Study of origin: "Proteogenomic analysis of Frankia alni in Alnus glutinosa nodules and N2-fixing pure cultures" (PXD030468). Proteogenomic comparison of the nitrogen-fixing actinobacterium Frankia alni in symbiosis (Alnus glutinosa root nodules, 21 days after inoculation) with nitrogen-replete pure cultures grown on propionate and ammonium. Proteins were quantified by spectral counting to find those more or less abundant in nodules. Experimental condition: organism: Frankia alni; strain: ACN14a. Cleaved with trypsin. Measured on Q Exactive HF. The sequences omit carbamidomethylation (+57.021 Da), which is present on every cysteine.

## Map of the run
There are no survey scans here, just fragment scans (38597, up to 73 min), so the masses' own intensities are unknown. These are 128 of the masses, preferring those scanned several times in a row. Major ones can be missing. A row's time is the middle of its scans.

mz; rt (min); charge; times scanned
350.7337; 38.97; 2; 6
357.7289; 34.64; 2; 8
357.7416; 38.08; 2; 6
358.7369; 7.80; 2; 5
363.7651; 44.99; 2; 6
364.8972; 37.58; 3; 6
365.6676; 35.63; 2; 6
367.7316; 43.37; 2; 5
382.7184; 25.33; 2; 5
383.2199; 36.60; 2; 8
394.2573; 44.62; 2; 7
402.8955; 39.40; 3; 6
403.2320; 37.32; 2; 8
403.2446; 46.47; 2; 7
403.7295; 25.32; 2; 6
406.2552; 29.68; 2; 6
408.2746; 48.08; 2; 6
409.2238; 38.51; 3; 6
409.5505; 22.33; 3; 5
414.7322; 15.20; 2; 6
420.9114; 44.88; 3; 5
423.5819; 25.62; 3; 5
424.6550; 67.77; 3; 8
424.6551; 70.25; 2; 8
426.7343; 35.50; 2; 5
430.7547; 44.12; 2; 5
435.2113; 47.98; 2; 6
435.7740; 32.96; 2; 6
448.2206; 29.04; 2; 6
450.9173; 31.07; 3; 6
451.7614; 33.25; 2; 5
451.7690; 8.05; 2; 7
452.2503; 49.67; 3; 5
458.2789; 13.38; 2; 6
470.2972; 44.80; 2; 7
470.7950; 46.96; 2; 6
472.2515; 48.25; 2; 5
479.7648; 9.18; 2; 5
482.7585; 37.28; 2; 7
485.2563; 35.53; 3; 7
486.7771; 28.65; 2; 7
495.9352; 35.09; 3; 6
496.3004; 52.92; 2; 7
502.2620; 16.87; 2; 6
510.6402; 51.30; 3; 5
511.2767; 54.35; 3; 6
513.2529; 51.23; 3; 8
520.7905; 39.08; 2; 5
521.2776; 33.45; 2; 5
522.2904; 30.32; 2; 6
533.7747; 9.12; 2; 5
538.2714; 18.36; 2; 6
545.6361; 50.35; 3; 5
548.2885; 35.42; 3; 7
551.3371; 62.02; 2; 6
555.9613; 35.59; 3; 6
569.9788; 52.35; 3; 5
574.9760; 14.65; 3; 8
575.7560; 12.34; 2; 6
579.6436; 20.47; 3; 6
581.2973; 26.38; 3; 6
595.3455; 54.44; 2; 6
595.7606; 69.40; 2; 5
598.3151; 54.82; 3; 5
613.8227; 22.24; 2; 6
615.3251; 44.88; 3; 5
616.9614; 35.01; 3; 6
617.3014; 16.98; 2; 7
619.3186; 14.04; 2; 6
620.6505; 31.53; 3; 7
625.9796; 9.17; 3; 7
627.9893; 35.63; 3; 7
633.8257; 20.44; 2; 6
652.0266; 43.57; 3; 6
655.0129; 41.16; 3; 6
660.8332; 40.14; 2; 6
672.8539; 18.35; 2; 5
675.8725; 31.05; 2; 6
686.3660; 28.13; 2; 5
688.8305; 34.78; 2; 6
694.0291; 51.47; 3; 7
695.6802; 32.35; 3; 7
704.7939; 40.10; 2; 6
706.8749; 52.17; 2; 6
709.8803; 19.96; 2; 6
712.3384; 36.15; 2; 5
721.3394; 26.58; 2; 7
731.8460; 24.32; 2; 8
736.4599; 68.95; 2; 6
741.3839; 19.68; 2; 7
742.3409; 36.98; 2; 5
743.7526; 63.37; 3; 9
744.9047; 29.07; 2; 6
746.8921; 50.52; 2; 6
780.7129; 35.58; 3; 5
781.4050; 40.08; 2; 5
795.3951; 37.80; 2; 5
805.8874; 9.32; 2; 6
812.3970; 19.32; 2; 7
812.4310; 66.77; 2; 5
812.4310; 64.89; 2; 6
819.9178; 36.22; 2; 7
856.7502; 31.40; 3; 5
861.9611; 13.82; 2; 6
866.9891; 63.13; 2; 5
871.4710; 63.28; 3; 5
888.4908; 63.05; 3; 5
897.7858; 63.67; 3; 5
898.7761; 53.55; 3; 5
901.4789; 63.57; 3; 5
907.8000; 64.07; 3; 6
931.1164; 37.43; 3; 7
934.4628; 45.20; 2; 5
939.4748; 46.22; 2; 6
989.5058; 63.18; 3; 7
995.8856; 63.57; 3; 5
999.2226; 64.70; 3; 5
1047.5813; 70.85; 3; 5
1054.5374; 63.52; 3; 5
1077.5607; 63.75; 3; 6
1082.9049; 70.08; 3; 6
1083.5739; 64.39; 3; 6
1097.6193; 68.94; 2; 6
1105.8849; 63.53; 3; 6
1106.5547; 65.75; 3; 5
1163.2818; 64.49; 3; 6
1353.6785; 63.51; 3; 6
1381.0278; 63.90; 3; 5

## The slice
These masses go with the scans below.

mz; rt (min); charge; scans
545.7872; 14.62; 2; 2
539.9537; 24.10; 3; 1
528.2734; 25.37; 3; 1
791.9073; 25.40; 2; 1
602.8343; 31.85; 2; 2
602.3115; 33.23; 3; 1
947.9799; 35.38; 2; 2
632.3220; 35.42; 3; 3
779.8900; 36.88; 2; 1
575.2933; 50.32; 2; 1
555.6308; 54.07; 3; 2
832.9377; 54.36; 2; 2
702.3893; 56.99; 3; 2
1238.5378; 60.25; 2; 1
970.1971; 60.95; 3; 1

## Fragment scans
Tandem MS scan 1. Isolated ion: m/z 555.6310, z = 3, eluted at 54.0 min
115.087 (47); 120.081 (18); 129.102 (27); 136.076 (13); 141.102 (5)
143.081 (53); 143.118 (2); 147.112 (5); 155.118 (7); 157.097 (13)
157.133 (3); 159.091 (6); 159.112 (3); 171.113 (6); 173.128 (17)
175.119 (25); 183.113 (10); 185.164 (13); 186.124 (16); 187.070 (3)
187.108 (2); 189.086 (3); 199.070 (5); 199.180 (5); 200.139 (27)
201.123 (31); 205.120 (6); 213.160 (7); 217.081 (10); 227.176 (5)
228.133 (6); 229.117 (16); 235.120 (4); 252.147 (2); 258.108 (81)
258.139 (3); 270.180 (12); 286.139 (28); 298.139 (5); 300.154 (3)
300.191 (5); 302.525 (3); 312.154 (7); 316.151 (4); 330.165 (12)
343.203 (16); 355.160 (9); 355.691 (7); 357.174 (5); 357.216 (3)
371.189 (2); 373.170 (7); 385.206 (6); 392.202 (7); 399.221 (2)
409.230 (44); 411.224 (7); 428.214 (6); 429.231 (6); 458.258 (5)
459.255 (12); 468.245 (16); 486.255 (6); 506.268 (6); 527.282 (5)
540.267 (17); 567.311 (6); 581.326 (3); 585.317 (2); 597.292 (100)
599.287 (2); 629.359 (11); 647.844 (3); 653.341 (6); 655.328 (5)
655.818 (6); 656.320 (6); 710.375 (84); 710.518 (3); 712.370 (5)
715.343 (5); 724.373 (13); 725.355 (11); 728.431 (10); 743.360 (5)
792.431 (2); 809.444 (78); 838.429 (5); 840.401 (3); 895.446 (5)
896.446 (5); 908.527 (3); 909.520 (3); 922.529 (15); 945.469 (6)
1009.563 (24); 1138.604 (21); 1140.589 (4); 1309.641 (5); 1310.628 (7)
Putative peptide: AADLGVESIVIGMPHR
Estimated confidence: 0.99
Not ruled out: none close
Peak labels:
- 115.09: a2
- 129.10: int GV-28
- 143.08: b2
- 143.12: int LG-28
- 157.10: int GV
- 171.11: int LG
- 173.13: int SI-28
- 175.12: y1
- 183.11: int SI-18
- 185.16: int IV-28
- 187.07: int AD
- 189.09: int ES-28
- 199.07: int ES-18
- 201.12: int SI
- 205.12: y3^2
- 213.16: int IV
- 217.08: int ES
- 229.12: int DL
- 235.12: int PH
- 258.11: b3
- 270.18: int LGV
- 286.14: int DLG
- 298.14: int VES-18
- 300.15: int ADL
- 300.19: int SIV
- 312.15: int ESI-18
- 316.15: int VES
- 330.17: int ESI
- 355.69: y6^2
- 357.17: int ADLG
- 371.19: b4
- 373.17: int GVES
- 385.21: int DLGV
- 392.20: y3-17
- 399.22: int LGVE
- 409.23: y3
- 428.21: b5
- 429.23: int VESI
- 527.28: b6
- 540.27: y4
- 597.29: y5
- 647.84: y12^2
- 656.32: b7
- 710.38: y6
- 743.36: b8
- 809.44: y7
- 838.43: b9-18
- 922.53: y8
- 1009.56: y9
- 1138.60: y10

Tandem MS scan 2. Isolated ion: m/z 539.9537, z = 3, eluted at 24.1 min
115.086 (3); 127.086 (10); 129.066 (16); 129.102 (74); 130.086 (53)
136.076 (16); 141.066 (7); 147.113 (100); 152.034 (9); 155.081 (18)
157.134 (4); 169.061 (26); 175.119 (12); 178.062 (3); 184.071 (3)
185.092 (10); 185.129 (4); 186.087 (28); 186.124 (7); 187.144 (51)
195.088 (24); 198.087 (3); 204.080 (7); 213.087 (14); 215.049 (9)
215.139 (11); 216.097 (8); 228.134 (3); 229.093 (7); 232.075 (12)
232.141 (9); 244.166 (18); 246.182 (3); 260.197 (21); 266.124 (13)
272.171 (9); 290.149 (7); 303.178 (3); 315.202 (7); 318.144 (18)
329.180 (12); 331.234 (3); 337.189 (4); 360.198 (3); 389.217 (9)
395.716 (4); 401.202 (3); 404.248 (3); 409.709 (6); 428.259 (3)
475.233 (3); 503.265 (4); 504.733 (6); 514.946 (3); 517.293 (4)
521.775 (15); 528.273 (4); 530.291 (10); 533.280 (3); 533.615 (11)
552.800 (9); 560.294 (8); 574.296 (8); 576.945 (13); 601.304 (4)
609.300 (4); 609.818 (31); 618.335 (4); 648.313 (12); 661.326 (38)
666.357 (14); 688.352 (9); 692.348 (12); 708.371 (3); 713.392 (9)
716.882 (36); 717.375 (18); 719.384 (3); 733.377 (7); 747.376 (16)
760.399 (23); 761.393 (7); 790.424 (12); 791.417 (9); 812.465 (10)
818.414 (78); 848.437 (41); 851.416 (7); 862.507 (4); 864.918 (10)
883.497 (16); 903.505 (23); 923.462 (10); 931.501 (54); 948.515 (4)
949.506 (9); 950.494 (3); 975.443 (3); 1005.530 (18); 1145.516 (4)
Putative peptide: GQTINVGSKDDVSAVK
Estimated confidence: 0.98
Not ruled out: none close
Peak labels:
- 129.10: y1-18
- 130.09: y1-17
- 147.11: y1
- 169.06: b2-17
- 186.09: b2
- 246.18: y2
- 329.18: int TIN
- 404.25: y4
- 503.27: y10^2
- 552.80: y11^2
- 601.30: y12-17^2
- 609.82: y12^2
- 618.34: y6
- 666.36: y13^2
- 708.37: y14-17^2
- 716.88: y14^2
- 733.38: y7
- 948.52: y9
- 1005.53: y10

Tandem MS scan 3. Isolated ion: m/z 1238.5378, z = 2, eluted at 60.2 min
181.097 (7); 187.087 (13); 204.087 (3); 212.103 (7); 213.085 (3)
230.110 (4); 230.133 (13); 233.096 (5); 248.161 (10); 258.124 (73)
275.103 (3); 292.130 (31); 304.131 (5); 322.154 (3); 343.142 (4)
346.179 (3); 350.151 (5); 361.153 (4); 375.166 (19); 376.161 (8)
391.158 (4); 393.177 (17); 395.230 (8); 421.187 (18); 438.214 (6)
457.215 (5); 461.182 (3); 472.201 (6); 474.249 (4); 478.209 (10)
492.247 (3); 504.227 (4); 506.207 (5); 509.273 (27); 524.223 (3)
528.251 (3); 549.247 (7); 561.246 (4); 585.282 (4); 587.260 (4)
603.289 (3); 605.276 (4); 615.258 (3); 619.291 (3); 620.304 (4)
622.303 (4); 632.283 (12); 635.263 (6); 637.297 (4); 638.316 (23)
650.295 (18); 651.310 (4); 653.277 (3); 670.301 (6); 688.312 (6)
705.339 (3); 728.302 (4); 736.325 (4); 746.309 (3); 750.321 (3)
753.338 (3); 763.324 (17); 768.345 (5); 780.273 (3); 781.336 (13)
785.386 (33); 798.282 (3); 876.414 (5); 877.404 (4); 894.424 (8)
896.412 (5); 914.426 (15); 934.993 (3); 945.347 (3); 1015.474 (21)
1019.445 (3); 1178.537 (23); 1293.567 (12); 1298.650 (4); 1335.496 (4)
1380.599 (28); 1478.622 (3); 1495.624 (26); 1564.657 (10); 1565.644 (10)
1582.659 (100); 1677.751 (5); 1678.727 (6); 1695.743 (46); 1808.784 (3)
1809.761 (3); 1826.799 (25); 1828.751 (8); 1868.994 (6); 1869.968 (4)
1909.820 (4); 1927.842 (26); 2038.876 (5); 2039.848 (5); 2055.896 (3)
Putative peptide: no reliable match

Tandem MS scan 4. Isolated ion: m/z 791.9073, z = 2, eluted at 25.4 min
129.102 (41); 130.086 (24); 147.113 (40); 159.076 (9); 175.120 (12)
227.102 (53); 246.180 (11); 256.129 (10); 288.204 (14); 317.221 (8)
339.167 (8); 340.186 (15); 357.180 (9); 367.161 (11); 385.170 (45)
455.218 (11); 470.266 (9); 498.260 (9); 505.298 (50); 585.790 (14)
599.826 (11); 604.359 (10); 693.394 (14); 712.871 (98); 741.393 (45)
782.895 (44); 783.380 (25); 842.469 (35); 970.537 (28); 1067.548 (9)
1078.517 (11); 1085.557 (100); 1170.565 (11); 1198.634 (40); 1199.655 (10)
Putative peptide: TGPELDQTHVSTAVK
Estimated confidence: 0.50
Not ruled out: TGPEIDQTHVSTAVK (prob. 0.50)
Peak labels, assuming the first:
- 129.10: y1-18
- 130.09: y1-17
- 147.11: y1
- 159.08: b2
- 227.10: int PE
- 246.18: y2
- 256.13: b3
- 317.22: y3
- 340.19: int PEL
- 367.16: b4-18
- 385.17: b4
- 498.26: b5
- 505.30: y5
- 599.83: y11^2
- 604.36: y6
- 712.87: y13^2
- 741.39: y14^2
- 782.90: precursor-18^2
- 783.38: precursor-17^2
- 842.47: y8
- 970.54: y9
- 1067.55: y10-18
- 1078.52: b10
- 1085.56: y10
- 1198.63: y11

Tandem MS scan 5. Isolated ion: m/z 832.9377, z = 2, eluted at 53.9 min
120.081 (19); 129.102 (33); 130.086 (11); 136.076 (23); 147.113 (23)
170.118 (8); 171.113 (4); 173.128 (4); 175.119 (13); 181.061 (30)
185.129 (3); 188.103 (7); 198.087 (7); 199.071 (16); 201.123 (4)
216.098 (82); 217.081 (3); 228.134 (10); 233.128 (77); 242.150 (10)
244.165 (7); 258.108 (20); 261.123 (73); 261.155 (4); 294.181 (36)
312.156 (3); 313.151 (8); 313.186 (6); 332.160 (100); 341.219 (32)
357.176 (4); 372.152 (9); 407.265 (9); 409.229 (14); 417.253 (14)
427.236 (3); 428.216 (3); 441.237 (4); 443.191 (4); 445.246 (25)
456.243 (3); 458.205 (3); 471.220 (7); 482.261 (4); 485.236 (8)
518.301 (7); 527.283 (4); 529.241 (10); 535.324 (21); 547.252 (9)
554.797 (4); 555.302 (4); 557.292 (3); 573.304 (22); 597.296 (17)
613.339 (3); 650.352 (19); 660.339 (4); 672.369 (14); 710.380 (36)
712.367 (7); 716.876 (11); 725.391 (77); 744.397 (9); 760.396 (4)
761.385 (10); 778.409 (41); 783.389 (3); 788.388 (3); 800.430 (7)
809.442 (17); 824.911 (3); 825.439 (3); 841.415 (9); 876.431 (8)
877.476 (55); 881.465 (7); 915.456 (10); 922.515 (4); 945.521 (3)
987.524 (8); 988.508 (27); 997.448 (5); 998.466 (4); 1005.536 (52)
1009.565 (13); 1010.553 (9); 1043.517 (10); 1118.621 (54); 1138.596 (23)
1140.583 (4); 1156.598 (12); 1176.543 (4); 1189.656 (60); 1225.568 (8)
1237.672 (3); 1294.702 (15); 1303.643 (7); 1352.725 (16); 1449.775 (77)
Same neutral mass as scan 1, at another charge and at about the same time. The peaks in common include that scan's y1, y3, y5, y6, y7, y8, y9 and y10.
Putative peptide: AADLGVESIVIGMPHR
Estimated confidence: 0.90
Not ruled out: none close
Peak labels:
- 175.12: y1
- 258.11: b3
- 409.23: y3
- 428.22: b5
- 527.28: b6
- 597.30: y5
- 710.38: y6
- 809.44: y7
- 922.52: y8
- 1009.57: y9
- 1138.60: y10
- 1237.67: y11
- 1294.70: y12

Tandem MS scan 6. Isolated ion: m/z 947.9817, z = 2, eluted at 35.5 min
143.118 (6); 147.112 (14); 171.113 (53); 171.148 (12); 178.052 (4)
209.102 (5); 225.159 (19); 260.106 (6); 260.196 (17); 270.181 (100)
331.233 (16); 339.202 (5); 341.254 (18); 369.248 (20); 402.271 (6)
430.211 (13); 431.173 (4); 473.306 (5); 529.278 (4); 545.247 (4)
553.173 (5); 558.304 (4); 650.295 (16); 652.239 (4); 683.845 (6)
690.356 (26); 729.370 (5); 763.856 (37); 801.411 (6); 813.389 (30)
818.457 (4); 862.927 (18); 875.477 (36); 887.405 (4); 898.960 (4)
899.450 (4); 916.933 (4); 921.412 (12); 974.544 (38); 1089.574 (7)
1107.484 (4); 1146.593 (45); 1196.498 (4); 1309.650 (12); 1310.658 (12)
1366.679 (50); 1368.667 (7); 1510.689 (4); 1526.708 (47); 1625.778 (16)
Putative peptide: VAVVCGYGDVGKGCAAALK
Estimated confidence: 0.99
Not ruled out: none close
Peak labels:
- 143.12: a2
- 147.11: y1
- 171.11: b2
- 260.11: int VC
- 260.20: y2
- 270.18: b3
- 331.23: y3
- 341.25: a4
- 369.25: b4
- 402.27: y4
- 430.21: int AVVC
- 473.31: y5
- 529.28: b5
- 683.85: y14^2
- 690.36: y7
- 763.86: y15^2
- 813.39: y16^2
- 818.46: y8
- 862.93: y17^2
- 875.48: y9
- 921.41: b9
- 974.54: y10
- 1089.57: y11
- 1146.59: y12
- 1309.65: y13
- 1310.66: y13 isotope
- 1366.68: y14
- 1526.71: y15
- 1625.78: y16

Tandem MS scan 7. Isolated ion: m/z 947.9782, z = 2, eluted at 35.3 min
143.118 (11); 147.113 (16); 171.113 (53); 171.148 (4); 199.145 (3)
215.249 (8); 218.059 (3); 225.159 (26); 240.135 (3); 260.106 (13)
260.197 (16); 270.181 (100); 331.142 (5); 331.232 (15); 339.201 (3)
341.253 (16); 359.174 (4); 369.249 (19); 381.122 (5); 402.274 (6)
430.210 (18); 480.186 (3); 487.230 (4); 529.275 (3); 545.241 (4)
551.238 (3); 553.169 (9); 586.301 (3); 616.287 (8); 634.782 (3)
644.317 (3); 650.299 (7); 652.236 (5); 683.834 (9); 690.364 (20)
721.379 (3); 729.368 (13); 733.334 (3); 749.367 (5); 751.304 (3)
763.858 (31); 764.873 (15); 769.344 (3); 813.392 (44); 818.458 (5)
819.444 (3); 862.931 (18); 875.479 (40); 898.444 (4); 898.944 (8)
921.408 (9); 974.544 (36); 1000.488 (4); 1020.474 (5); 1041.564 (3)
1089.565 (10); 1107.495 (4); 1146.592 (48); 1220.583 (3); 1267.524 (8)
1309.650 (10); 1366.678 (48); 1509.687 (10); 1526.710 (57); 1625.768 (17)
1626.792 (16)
The same precursor as scan 6 and at about the same time. The peaks in common include that scan's y13, y14, y14^2, y15, y15^2, y16, y16^2 and y17^2.
Putative peptide: VAVVCGYGDVGKGCAAALK
Estimated confidence: 0.99
Not ruled out: none close
Peak labels:
- 143.12: a2
- 147.11: y1
- 171.11: b2
- 171.15: int VV-28
- 199.15: int VV
- 218.06: int CG
- 260.11: int VC
- 260.20: y2
- 270.18: b3
- 331.23: y3
- 341.25: a4
- 359.17: int VVC
- 369.25: b4
- 381.12: int CGY
- 402.27: y4
- 430.21: int AVVC
- 529.28: b5
- 586.30: b6
- 683.83: y14^2
- 690.36: y7
- 749.37: b7
- 763.86: y15^2
- 813.39: y16^2
- 818.46: y8
- 862.93: y17^2
- 875.48: y9
- 898.44: y18^2
- 921.41: b9
- 974.54: y10
- 1020.47: b10
- 1089.57: y11
- 1146.59: y12
- 1309.65: y13
- 1366.68: y14
- 1509.69: y15-17
- 1526.71: y15
- 1625.77: y16

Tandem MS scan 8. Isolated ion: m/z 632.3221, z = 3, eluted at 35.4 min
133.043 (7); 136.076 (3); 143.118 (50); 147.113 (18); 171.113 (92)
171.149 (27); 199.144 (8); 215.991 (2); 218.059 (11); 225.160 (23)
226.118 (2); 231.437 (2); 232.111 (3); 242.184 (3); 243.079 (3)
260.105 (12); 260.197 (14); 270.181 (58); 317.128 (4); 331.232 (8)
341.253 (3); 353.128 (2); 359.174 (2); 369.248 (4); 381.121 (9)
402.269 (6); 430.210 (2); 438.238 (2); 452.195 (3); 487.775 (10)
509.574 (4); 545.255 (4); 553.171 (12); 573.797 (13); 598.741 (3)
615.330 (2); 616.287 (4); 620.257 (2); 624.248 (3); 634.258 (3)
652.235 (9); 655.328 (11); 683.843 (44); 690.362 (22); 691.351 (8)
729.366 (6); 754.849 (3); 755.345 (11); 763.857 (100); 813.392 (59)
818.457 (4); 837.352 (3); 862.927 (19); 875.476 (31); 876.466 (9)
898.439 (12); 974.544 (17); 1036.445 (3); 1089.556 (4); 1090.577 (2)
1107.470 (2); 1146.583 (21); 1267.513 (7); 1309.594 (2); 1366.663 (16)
Same neutral mass as scan 7, in a different charge state and at about the same time. Recurring here: that scan's y11, y12, y14, y14^2, y15^2, y16^2, y17^2 and y18^2.
Putative peptide: VAVVCGYGDVGKGCAAALK
Estimated confidence: 0.99
Not ruled out: none close
Peak labels:
- 133.04: C(cam) immonium
- 136.08: Y immonium
- 143.12: a2
- 147.11: y1
- 171.11: b2
- 171.15: int VV-28
- 199.14: int VV
- 218.06: int CG
- 232.11: int VC-28
- 242.18: a3
- 260.11: int VC
- 260.20: y2
- 270.18: b3
- 317.13: int VCG
- 331.23: y3
- 341.25: a4
- 359.17: int VVC
- 369.25: b4
- 381.12: int CGY
- 402.27: y4
- 430.21: int AVVC
- 438.24: y9^2
- 487.78: y10^2
- 573.80: y12^2
- 655.33: y13^2
- 683.84: y14^2
- 690.36: y7
- 754.85: y15-18^2
- 755.35: y15-17^2
- 763.86: y15^2
- 813.39: y16^2
- 818.46: y8
- 862.93: y17^2
- 875.48: y9
- 898.44: y18^2
- 974.54: y10
- 1089.56: y11
- 1146.58: y12
- 1366.66: y14

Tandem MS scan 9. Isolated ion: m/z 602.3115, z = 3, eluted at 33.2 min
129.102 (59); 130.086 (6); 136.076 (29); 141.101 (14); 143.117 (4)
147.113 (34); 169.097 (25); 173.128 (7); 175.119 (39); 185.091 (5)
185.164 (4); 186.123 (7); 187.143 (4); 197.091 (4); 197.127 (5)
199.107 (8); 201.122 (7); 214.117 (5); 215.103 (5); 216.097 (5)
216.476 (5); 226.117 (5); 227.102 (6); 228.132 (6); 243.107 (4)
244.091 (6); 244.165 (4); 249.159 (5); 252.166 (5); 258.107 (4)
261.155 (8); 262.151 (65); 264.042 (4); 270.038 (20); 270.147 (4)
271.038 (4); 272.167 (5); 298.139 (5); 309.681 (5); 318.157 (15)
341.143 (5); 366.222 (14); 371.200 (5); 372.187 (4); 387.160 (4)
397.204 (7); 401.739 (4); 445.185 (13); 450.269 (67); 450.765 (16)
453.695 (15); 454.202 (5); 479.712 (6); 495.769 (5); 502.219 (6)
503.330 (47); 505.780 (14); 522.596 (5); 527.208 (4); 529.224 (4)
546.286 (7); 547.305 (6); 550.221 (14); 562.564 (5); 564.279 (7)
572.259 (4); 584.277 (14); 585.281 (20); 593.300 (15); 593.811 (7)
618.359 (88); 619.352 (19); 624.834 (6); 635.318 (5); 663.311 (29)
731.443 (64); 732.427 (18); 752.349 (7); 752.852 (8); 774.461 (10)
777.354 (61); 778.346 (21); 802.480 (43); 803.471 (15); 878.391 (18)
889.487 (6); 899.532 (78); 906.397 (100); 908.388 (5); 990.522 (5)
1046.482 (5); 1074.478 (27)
Putative peptide: DDRYLNEPAIDTVKR
Estimated confidence: 0.99
Not ruled out: none close
Peak labels:
- 136.08: Y immonium
- 141.10: int PA-28
- 169.10: int PA
- 173.13: int TV-28
- 175.12: y1
- 199.11: int EP-28
- 201.12: int TV
- 216.10: int NE-28
- 227.10: int EP
- 228.13: int LN
- 244.09: int NE
- 252.17: y4^2
- 298.14: int EPA
- 309.68: y5^2
- 341.14: int NEP
- 366.22: y6^2
- 387.16: b3
- 401.74: y7^2
- 445.19: b7-17^2
- 450.27: y8^2
- 453.70: b7^2
- 502.22: b8^2
- 503.33: y4
- 505.78: y9-18^2
- 529.22: b9-17^2
- 550.22: b4
- 585.28: b10-18^2
- 618.36: y5
- 619.35: y11-18^2
- 635.32: a5
- 663.31: b5
- 731.44: y6
- 777.35: b6
- 802.48: y7
- 899.53: y8
- 906.40: b7
- 1074.48: b9

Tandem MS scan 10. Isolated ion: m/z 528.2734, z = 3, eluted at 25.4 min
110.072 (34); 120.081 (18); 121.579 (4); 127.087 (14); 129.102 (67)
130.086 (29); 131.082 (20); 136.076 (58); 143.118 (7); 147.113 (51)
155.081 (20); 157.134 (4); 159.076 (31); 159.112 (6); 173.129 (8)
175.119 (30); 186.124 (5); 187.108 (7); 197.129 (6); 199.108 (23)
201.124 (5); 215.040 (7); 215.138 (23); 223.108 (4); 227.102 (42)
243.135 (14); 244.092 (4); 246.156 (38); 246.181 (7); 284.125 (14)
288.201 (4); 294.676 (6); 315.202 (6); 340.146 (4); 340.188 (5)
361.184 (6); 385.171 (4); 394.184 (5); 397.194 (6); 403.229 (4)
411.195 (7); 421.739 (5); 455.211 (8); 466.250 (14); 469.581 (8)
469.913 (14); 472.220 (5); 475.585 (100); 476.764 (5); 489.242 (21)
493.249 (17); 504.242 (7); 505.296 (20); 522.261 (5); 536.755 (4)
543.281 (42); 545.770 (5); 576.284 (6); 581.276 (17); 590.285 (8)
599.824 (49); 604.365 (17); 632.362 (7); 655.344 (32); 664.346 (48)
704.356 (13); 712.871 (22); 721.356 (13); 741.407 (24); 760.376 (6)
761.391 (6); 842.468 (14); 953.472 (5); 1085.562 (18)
Putative peptide: TGPELDQTHVSTAVK
Estimated confidence: 0.50
Not ruled out: TGPEIDQTHVSTAVK (prob. 0.50)
Peak labels, assuming the first:
- 110.07: H immonium
- 129.10: y1-18
- 130.09: y1-17
- 131.08: a2
- 147.11: y1
- 159.08: b2
- 159.11: y3^2
- 201.12: y4-17^2
- 246.18: y2
- 284.13: int GPE
- 340.19: int PEL
- 385.17: b4
- 421.74: y8^2
- 455.21: int PELD
- 475.59: y13^3
- 476.76: y9-18^2
- 505.30: y5
- 543.28: y10^2
- 599.82: y11^2
- 604.37: y6
- 655.34: y12-18^2
- 664.35: y12^2
- 704.36: y13-17^2
- 712.87: y13^2
- 842.47: y8
- 1085.56: y10

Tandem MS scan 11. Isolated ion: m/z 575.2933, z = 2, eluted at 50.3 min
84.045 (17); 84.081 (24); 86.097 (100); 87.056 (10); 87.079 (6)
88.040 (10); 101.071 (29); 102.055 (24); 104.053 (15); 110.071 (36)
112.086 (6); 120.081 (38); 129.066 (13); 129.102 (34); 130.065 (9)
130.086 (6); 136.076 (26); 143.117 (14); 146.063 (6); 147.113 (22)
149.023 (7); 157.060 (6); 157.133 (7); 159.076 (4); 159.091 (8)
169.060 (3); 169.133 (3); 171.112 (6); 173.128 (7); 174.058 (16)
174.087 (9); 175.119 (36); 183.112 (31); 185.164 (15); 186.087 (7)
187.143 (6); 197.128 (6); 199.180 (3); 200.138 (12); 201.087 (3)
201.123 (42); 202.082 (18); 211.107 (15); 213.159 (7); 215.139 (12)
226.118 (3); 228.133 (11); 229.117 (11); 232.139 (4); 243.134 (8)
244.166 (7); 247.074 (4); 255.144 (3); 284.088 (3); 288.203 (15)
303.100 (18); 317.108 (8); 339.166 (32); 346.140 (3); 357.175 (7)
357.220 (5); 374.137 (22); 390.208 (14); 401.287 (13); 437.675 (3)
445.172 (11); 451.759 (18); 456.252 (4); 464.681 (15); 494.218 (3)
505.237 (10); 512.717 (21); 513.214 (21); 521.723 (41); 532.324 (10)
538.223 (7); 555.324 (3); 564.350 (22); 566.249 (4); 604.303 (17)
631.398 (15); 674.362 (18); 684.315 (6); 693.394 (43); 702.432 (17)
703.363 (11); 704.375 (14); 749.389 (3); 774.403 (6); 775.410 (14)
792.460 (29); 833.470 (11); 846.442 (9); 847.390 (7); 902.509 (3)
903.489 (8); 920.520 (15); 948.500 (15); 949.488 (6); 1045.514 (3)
Putative peptide: NSDMAVMILR
Estimated confidence: 0.99
Not ruled out: none close
Peak labels:
- 86.10: L/I immonium
- 87.06: a1
- 88.04: D immonium
- 104.05: M immonium
- 112.09: R-17 immonium
- 174.09: a2
- 175.12: y1
- 202.08: b2
- 288.20: y2
- 317.11: b3
- 401.29: y3
- 532.32: y4
- 631.40: y5
- 702.43: y6
- 833.47: y7
- 948.50: y8
Probable second peptide in the scan: EVQVEYLLR, 2+, precursor 574.82. Ions: b2 229.12, b3 357.18, y4 564.35, y5 693.39, y6 792.46, y7 920.52

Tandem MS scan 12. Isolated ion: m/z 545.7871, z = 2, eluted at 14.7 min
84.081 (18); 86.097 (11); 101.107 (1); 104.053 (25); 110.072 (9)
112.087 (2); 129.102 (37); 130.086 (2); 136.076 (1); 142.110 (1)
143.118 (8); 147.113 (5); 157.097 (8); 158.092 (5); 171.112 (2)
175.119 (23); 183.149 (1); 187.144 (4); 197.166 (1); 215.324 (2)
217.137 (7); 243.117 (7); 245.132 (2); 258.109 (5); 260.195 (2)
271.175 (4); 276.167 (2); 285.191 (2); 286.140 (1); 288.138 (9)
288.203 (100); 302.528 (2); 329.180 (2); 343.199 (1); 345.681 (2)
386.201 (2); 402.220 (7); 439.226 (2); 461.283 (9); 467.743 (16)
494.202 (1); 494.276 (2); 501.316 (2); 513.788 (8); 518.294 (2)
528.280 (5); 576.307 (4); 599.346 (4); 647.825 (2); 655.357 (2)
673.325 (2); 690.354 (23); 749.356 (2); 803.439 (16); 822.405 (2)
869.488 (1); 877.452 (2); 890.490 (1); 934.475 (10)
Putative peptide: unassigned

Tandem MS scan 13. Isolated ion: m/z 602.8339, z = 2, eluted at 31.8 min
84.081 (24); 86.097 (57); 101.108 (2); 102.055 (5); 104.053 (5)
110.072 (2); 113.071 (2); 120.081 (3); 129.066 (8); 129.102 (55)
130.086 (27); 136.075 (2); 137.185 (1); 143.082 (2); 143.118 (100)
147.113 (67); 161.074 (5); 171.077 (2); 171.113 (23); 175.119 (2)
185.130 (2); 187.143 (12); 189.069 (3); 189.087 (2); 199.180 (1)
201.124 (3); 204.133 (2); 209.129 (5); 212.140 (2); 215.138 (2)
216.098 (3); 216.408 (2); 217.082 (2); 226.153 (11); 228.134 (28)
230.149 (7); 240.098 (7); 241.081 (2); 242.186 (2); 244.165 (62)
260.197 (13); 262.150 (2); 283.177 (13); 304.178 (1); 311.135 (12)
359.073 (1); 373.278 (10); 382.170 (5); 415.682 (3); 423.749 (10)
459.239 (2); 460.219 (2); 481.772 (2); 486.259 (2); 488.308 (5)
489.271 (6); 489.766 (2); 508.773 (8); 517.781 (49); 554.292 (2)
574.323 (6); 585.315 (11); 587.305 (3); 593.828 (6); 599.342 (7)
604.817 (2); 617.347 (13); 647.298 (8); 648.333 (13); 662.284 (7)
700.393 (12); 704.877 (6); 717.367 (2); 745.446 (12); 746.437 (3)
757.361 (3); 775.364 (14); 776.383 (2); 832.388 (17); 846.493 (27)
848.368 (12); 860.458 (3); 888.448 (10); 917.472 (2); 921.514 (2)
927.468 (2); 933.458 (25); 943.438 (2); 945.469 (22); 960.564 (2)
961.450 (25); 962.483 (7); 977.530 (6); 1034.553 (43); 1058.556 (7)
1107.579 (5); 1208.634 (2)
Putative peptide: GIGMTKEDLIK
Estimated confidence: 0.99
Not ruled out: none close
Peak labels:
- 84.08: K-17 immonium
- 86.10: L/I immonium
- 101.11: K immonium
- 102.06: E immonium
- 104.05: M immonium
- 129.10: y1-18
- 130.09: y1-17
- 143.12: a2
- 147.11: y1
- 161.07: int GM-28
- 171.11: b2
- 189.07: int GM
- 212.14: int TK-18
- 228.13: b3
- 230.15: int TK
- 242.19: y2-18
- 260.20: y2
- 373.28: y3
- 423.75: y7^2
- 460.22: b5
- 488.31: y4
- 489.27: y8^2
- 508.77: y9-18^2
- 517.78: y9^2
- 574.32: y10^2
- 593.83: precursor-18^2
- 599.34: y5-18
- 617.35: y5
- 717.37: b7
- 745.45: y6
- 832.39: b8
- 846.49: y7
- 917.47: a9
- 927.47: b9-18
- 945.47: b9
- 977.53: y8
- 1034.55: y9
- 1058.56: b10

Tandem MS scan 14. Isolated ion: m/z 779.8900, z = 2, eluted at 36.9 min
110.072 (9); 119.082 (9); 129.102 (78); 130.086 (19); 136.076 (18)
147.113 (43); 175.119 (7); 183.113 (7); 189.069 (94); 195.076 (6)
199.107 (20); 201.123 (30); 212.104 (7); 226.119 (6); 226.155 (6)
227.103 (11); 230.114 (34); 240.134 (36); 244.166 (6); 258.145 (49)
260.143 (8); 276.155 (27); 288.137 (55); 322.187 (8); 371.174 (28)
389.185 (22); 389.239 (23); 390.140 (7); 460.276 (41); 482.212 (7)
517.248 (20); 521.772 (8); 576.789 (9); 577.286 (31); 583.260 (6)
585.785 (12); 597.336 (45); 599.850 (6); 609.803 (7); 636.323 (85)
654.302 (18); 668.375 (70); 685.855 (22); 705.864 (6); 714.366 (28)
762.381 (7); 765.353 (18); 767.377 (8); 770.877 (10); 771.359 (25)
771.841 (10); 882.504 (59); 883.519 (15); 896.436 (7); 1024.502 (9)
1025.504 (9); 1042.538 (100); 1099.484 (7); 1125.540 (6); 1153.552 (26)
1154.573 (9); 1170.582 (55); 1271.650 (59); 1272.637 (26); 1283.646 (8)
Putative peptide: MGVTQCTIAHALEK
Estimated confidence: 0.99
Not ruled out: none close
Peak labels:
- 110.07: H immonium
- 129.10: y1-18
- 130.09: y1-17
- 147.11: y1
- 183.11: int VT-18
- 189.07: b2
- 201.12: int VT
- 212.10: int TQ-18
- 230.11: int TQ
- 258.15: y2-18
- 260.14: a3
- 276.16: y2
- 288.14: b3
- 322.19: int IAH
- 371.17: b4-18
- 389.19: b4
- 389.24: y3
- 460.28: y4
- 517.25: b5
- 521.77: y9^2
- 576.79: y10-18^2
- 577.29: y10-17^2
- 597.34: y5
- 636.32: y11^2
- 668.38: y6
- 685.86: y12^2
- 705.86: y13-17^2
- 714.37: y13^2
- 770.88: precursor-18^2
- 882.50: y8
- 1025.50: y9-17
- 1042.54: y9
- 1099.48: b10
- 1153.55: y10-17
- 1170.58: y10
- 1271.65: y11

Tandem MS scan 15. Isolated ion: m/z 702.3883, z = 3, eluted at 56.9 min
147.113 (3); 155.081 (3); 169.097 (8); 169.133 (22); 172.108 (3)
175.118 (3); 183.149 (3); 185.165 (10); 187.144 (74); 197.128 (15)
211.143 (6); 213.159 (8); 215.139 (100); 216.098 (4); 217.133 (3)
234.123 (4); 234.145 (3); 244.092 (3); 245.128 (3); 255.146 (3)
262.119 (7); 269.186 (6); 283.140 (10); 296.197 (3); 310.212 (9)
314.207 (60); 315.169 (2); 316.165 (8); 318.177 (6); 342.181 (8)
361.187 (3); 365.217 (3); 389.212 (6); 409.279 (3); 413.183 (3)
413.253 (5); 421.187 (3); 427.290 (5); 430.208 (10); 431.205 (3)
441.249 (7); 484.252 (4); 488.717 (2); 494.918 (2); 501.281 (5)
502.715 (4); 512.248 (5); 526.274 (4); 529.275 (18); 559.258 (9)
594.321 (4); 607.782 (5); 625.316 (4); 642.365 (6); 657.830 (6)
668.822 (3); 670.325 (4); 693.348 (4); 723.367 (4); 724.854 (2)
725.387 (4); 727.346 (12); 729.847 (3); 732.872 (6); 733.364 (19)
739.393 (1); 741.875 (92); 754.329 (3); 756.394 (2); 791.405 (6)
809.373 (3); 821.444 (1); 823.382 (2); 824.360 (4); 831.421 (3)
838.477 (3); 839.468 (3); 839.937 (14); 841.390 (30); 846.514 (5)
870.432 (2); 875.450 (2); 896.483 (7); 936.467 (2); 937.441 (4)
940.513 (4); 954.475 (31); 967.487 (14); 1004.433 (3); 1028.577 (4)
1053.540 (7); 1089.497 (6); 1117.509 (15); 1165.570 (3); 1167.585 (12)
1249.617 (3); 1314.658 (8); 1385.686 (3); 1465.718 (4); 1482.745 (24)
Putative peptide: TLVLPVPAFNVINGGSHAGNK
Estimated confidence: 0.99
Not ruled out: none close
Peak labels:
- 147.11: y1
- 169.10: int PA
- 183.15: int LP-28
- 185.17: int LV-28
- 187.14: a2
- 197.13: b2-18
- 211.14: int LP
- 213.16: int LV
- 215.14: b2
- 234.12: int FN-28
- 262.12: int FN
- 296.20: b3-18
- 310.21: int VLP
- 314.21: b3
- 316.17: int PAF
- 318.18: y3
- 361.19: int FNV
- 365.22: int PVPA
- 389.21: y4
- 409.28: b4-18
- 427.29: b4
- 430.21: int PAFN
- 526.27: y5
- 529.28: int PAFNV
- 642.37: int PAFNVI
- 657.83: y13^2
- 670.33: y7
- 693.35: y14^2
- 727.35: y8
- 732.87: y15-18^2
- 733.36: y15-17^2
- 741.88: y15^2
- 791.41: y16^2
- 823.38: y9-18
- 824.36: y9-17
- 831.42: y17-17^2
- 839.94: y17^2
- 841.39: y9
- 896.48: y18^2
- 936.47: y10-18
- 937.44: y10-17
- 954.48: y10
- 1053.54: y11
- 1167.59: y12
- 1314.66: y13
- 1385.69: y14
- 1465.72: y15-17
- 1482.75: y15

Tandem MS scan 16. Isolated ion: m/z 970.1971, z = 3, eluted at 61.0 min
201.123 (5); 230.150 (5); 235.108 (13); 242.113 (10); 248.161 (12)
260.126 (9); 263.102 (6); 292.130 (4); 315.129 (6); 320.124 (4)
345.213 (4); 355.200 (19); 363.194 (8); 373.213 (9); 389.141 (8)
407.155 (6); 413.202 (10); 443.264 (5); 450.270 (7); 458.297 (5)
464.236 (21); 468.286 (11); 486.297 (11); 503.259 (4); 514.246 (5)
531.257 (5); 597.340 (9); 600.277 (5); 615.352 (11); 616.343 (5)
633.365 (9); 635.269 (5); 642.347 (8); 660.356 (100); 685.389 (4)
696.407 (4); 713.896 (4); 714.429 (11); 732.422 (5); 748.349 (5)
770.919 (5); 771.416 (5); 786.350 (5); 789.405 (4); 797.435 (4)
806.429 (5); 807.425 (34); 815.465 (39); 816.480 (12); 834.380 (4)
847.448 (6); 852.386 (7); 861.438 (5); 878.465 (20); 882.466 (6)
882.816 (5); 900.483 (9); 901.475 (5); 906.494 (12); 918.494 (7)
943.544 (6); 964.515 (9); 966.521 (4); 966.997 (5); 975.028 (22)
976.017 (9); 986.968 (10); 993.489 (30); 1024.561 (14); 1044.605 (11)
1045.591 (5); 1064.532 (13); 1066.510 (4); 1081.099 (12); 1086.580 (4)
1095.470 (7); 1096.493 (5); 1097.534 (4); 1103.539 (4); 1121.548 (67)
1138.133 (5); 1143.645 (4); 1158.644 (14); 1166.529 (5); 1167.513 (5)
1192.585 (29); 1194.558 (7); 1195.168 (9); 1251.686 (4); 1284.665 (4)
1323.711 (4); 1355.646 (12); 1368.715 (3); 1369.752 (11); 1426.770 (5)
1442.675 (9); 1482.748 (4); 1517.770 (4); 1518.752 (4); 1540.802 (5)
Putative peptide: DFGSIDILVHSLANGPEVTKPLLETSR
Estimated confidence: 0.90
Not ruled out: none close
Peak labels:
- 235.11: a2
- 263.10: b2
- 292.13: a3
- 320.12: b3
- 363.19: y3
- 389.14: b4-18
- 407.16: b4
- 635.27: b6
- 685.39: y12^2
- 713.90: y13^2
- 748.35: b7
- 770.92: y14^2
- 771.42: y14^2 isotope
- 797.44: y15-18^2
- 806.43: y15^2
- 815.47: y7
- 861.44: b8
- 882.82: y25^3
- 906.49: y17^2
- 943.54: y8
- 964.52: precursor-17^3
- 966.52: y18-17^2
- 975.03: y18^2
- 1024.56: y19^2
- 1044.61: y9
- 1081.10: y20^2
- 1195.17: y22^2
- 1251.69: y23^2
- 1323.71: y25^2
- 1368.72: b13
- 1369.75: y12
- 1426.77: y13
- 1482.75: b14

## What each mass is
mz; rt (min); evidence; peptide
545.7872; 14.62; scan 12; no label
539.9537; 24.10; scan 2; GQTINVGSKDDVSAVK
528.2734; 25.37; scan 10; TGPELDQTHVSTAVK (I or L uncertain)
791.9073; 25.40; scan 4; TGPELDQTHVSTAVK (I or L uncertain)
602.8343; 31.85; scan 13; GIGMTKEDLIK
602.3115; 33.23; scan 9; DDRYLNEPAIDTVKR
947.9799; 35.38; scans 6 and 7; VAVVCGYGDVGKGCAAALK
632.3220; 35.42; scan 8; VAVVCGYGDVGKGCAAALK
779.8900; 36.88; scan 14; MGVTQCTIAHALEK
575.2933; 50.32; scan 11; NSDMAVMILR
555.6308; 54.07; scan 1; AADLGVESIVIGMPHR
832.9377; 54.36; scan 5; AADLGVESIVIGMPHR
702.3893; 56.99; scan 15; TLVLPVPAFNVINGGSHAGNK
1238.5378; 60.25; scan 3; no label
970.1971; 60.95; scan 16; DFGSIDILVHSLANGPEVTKPLLETSR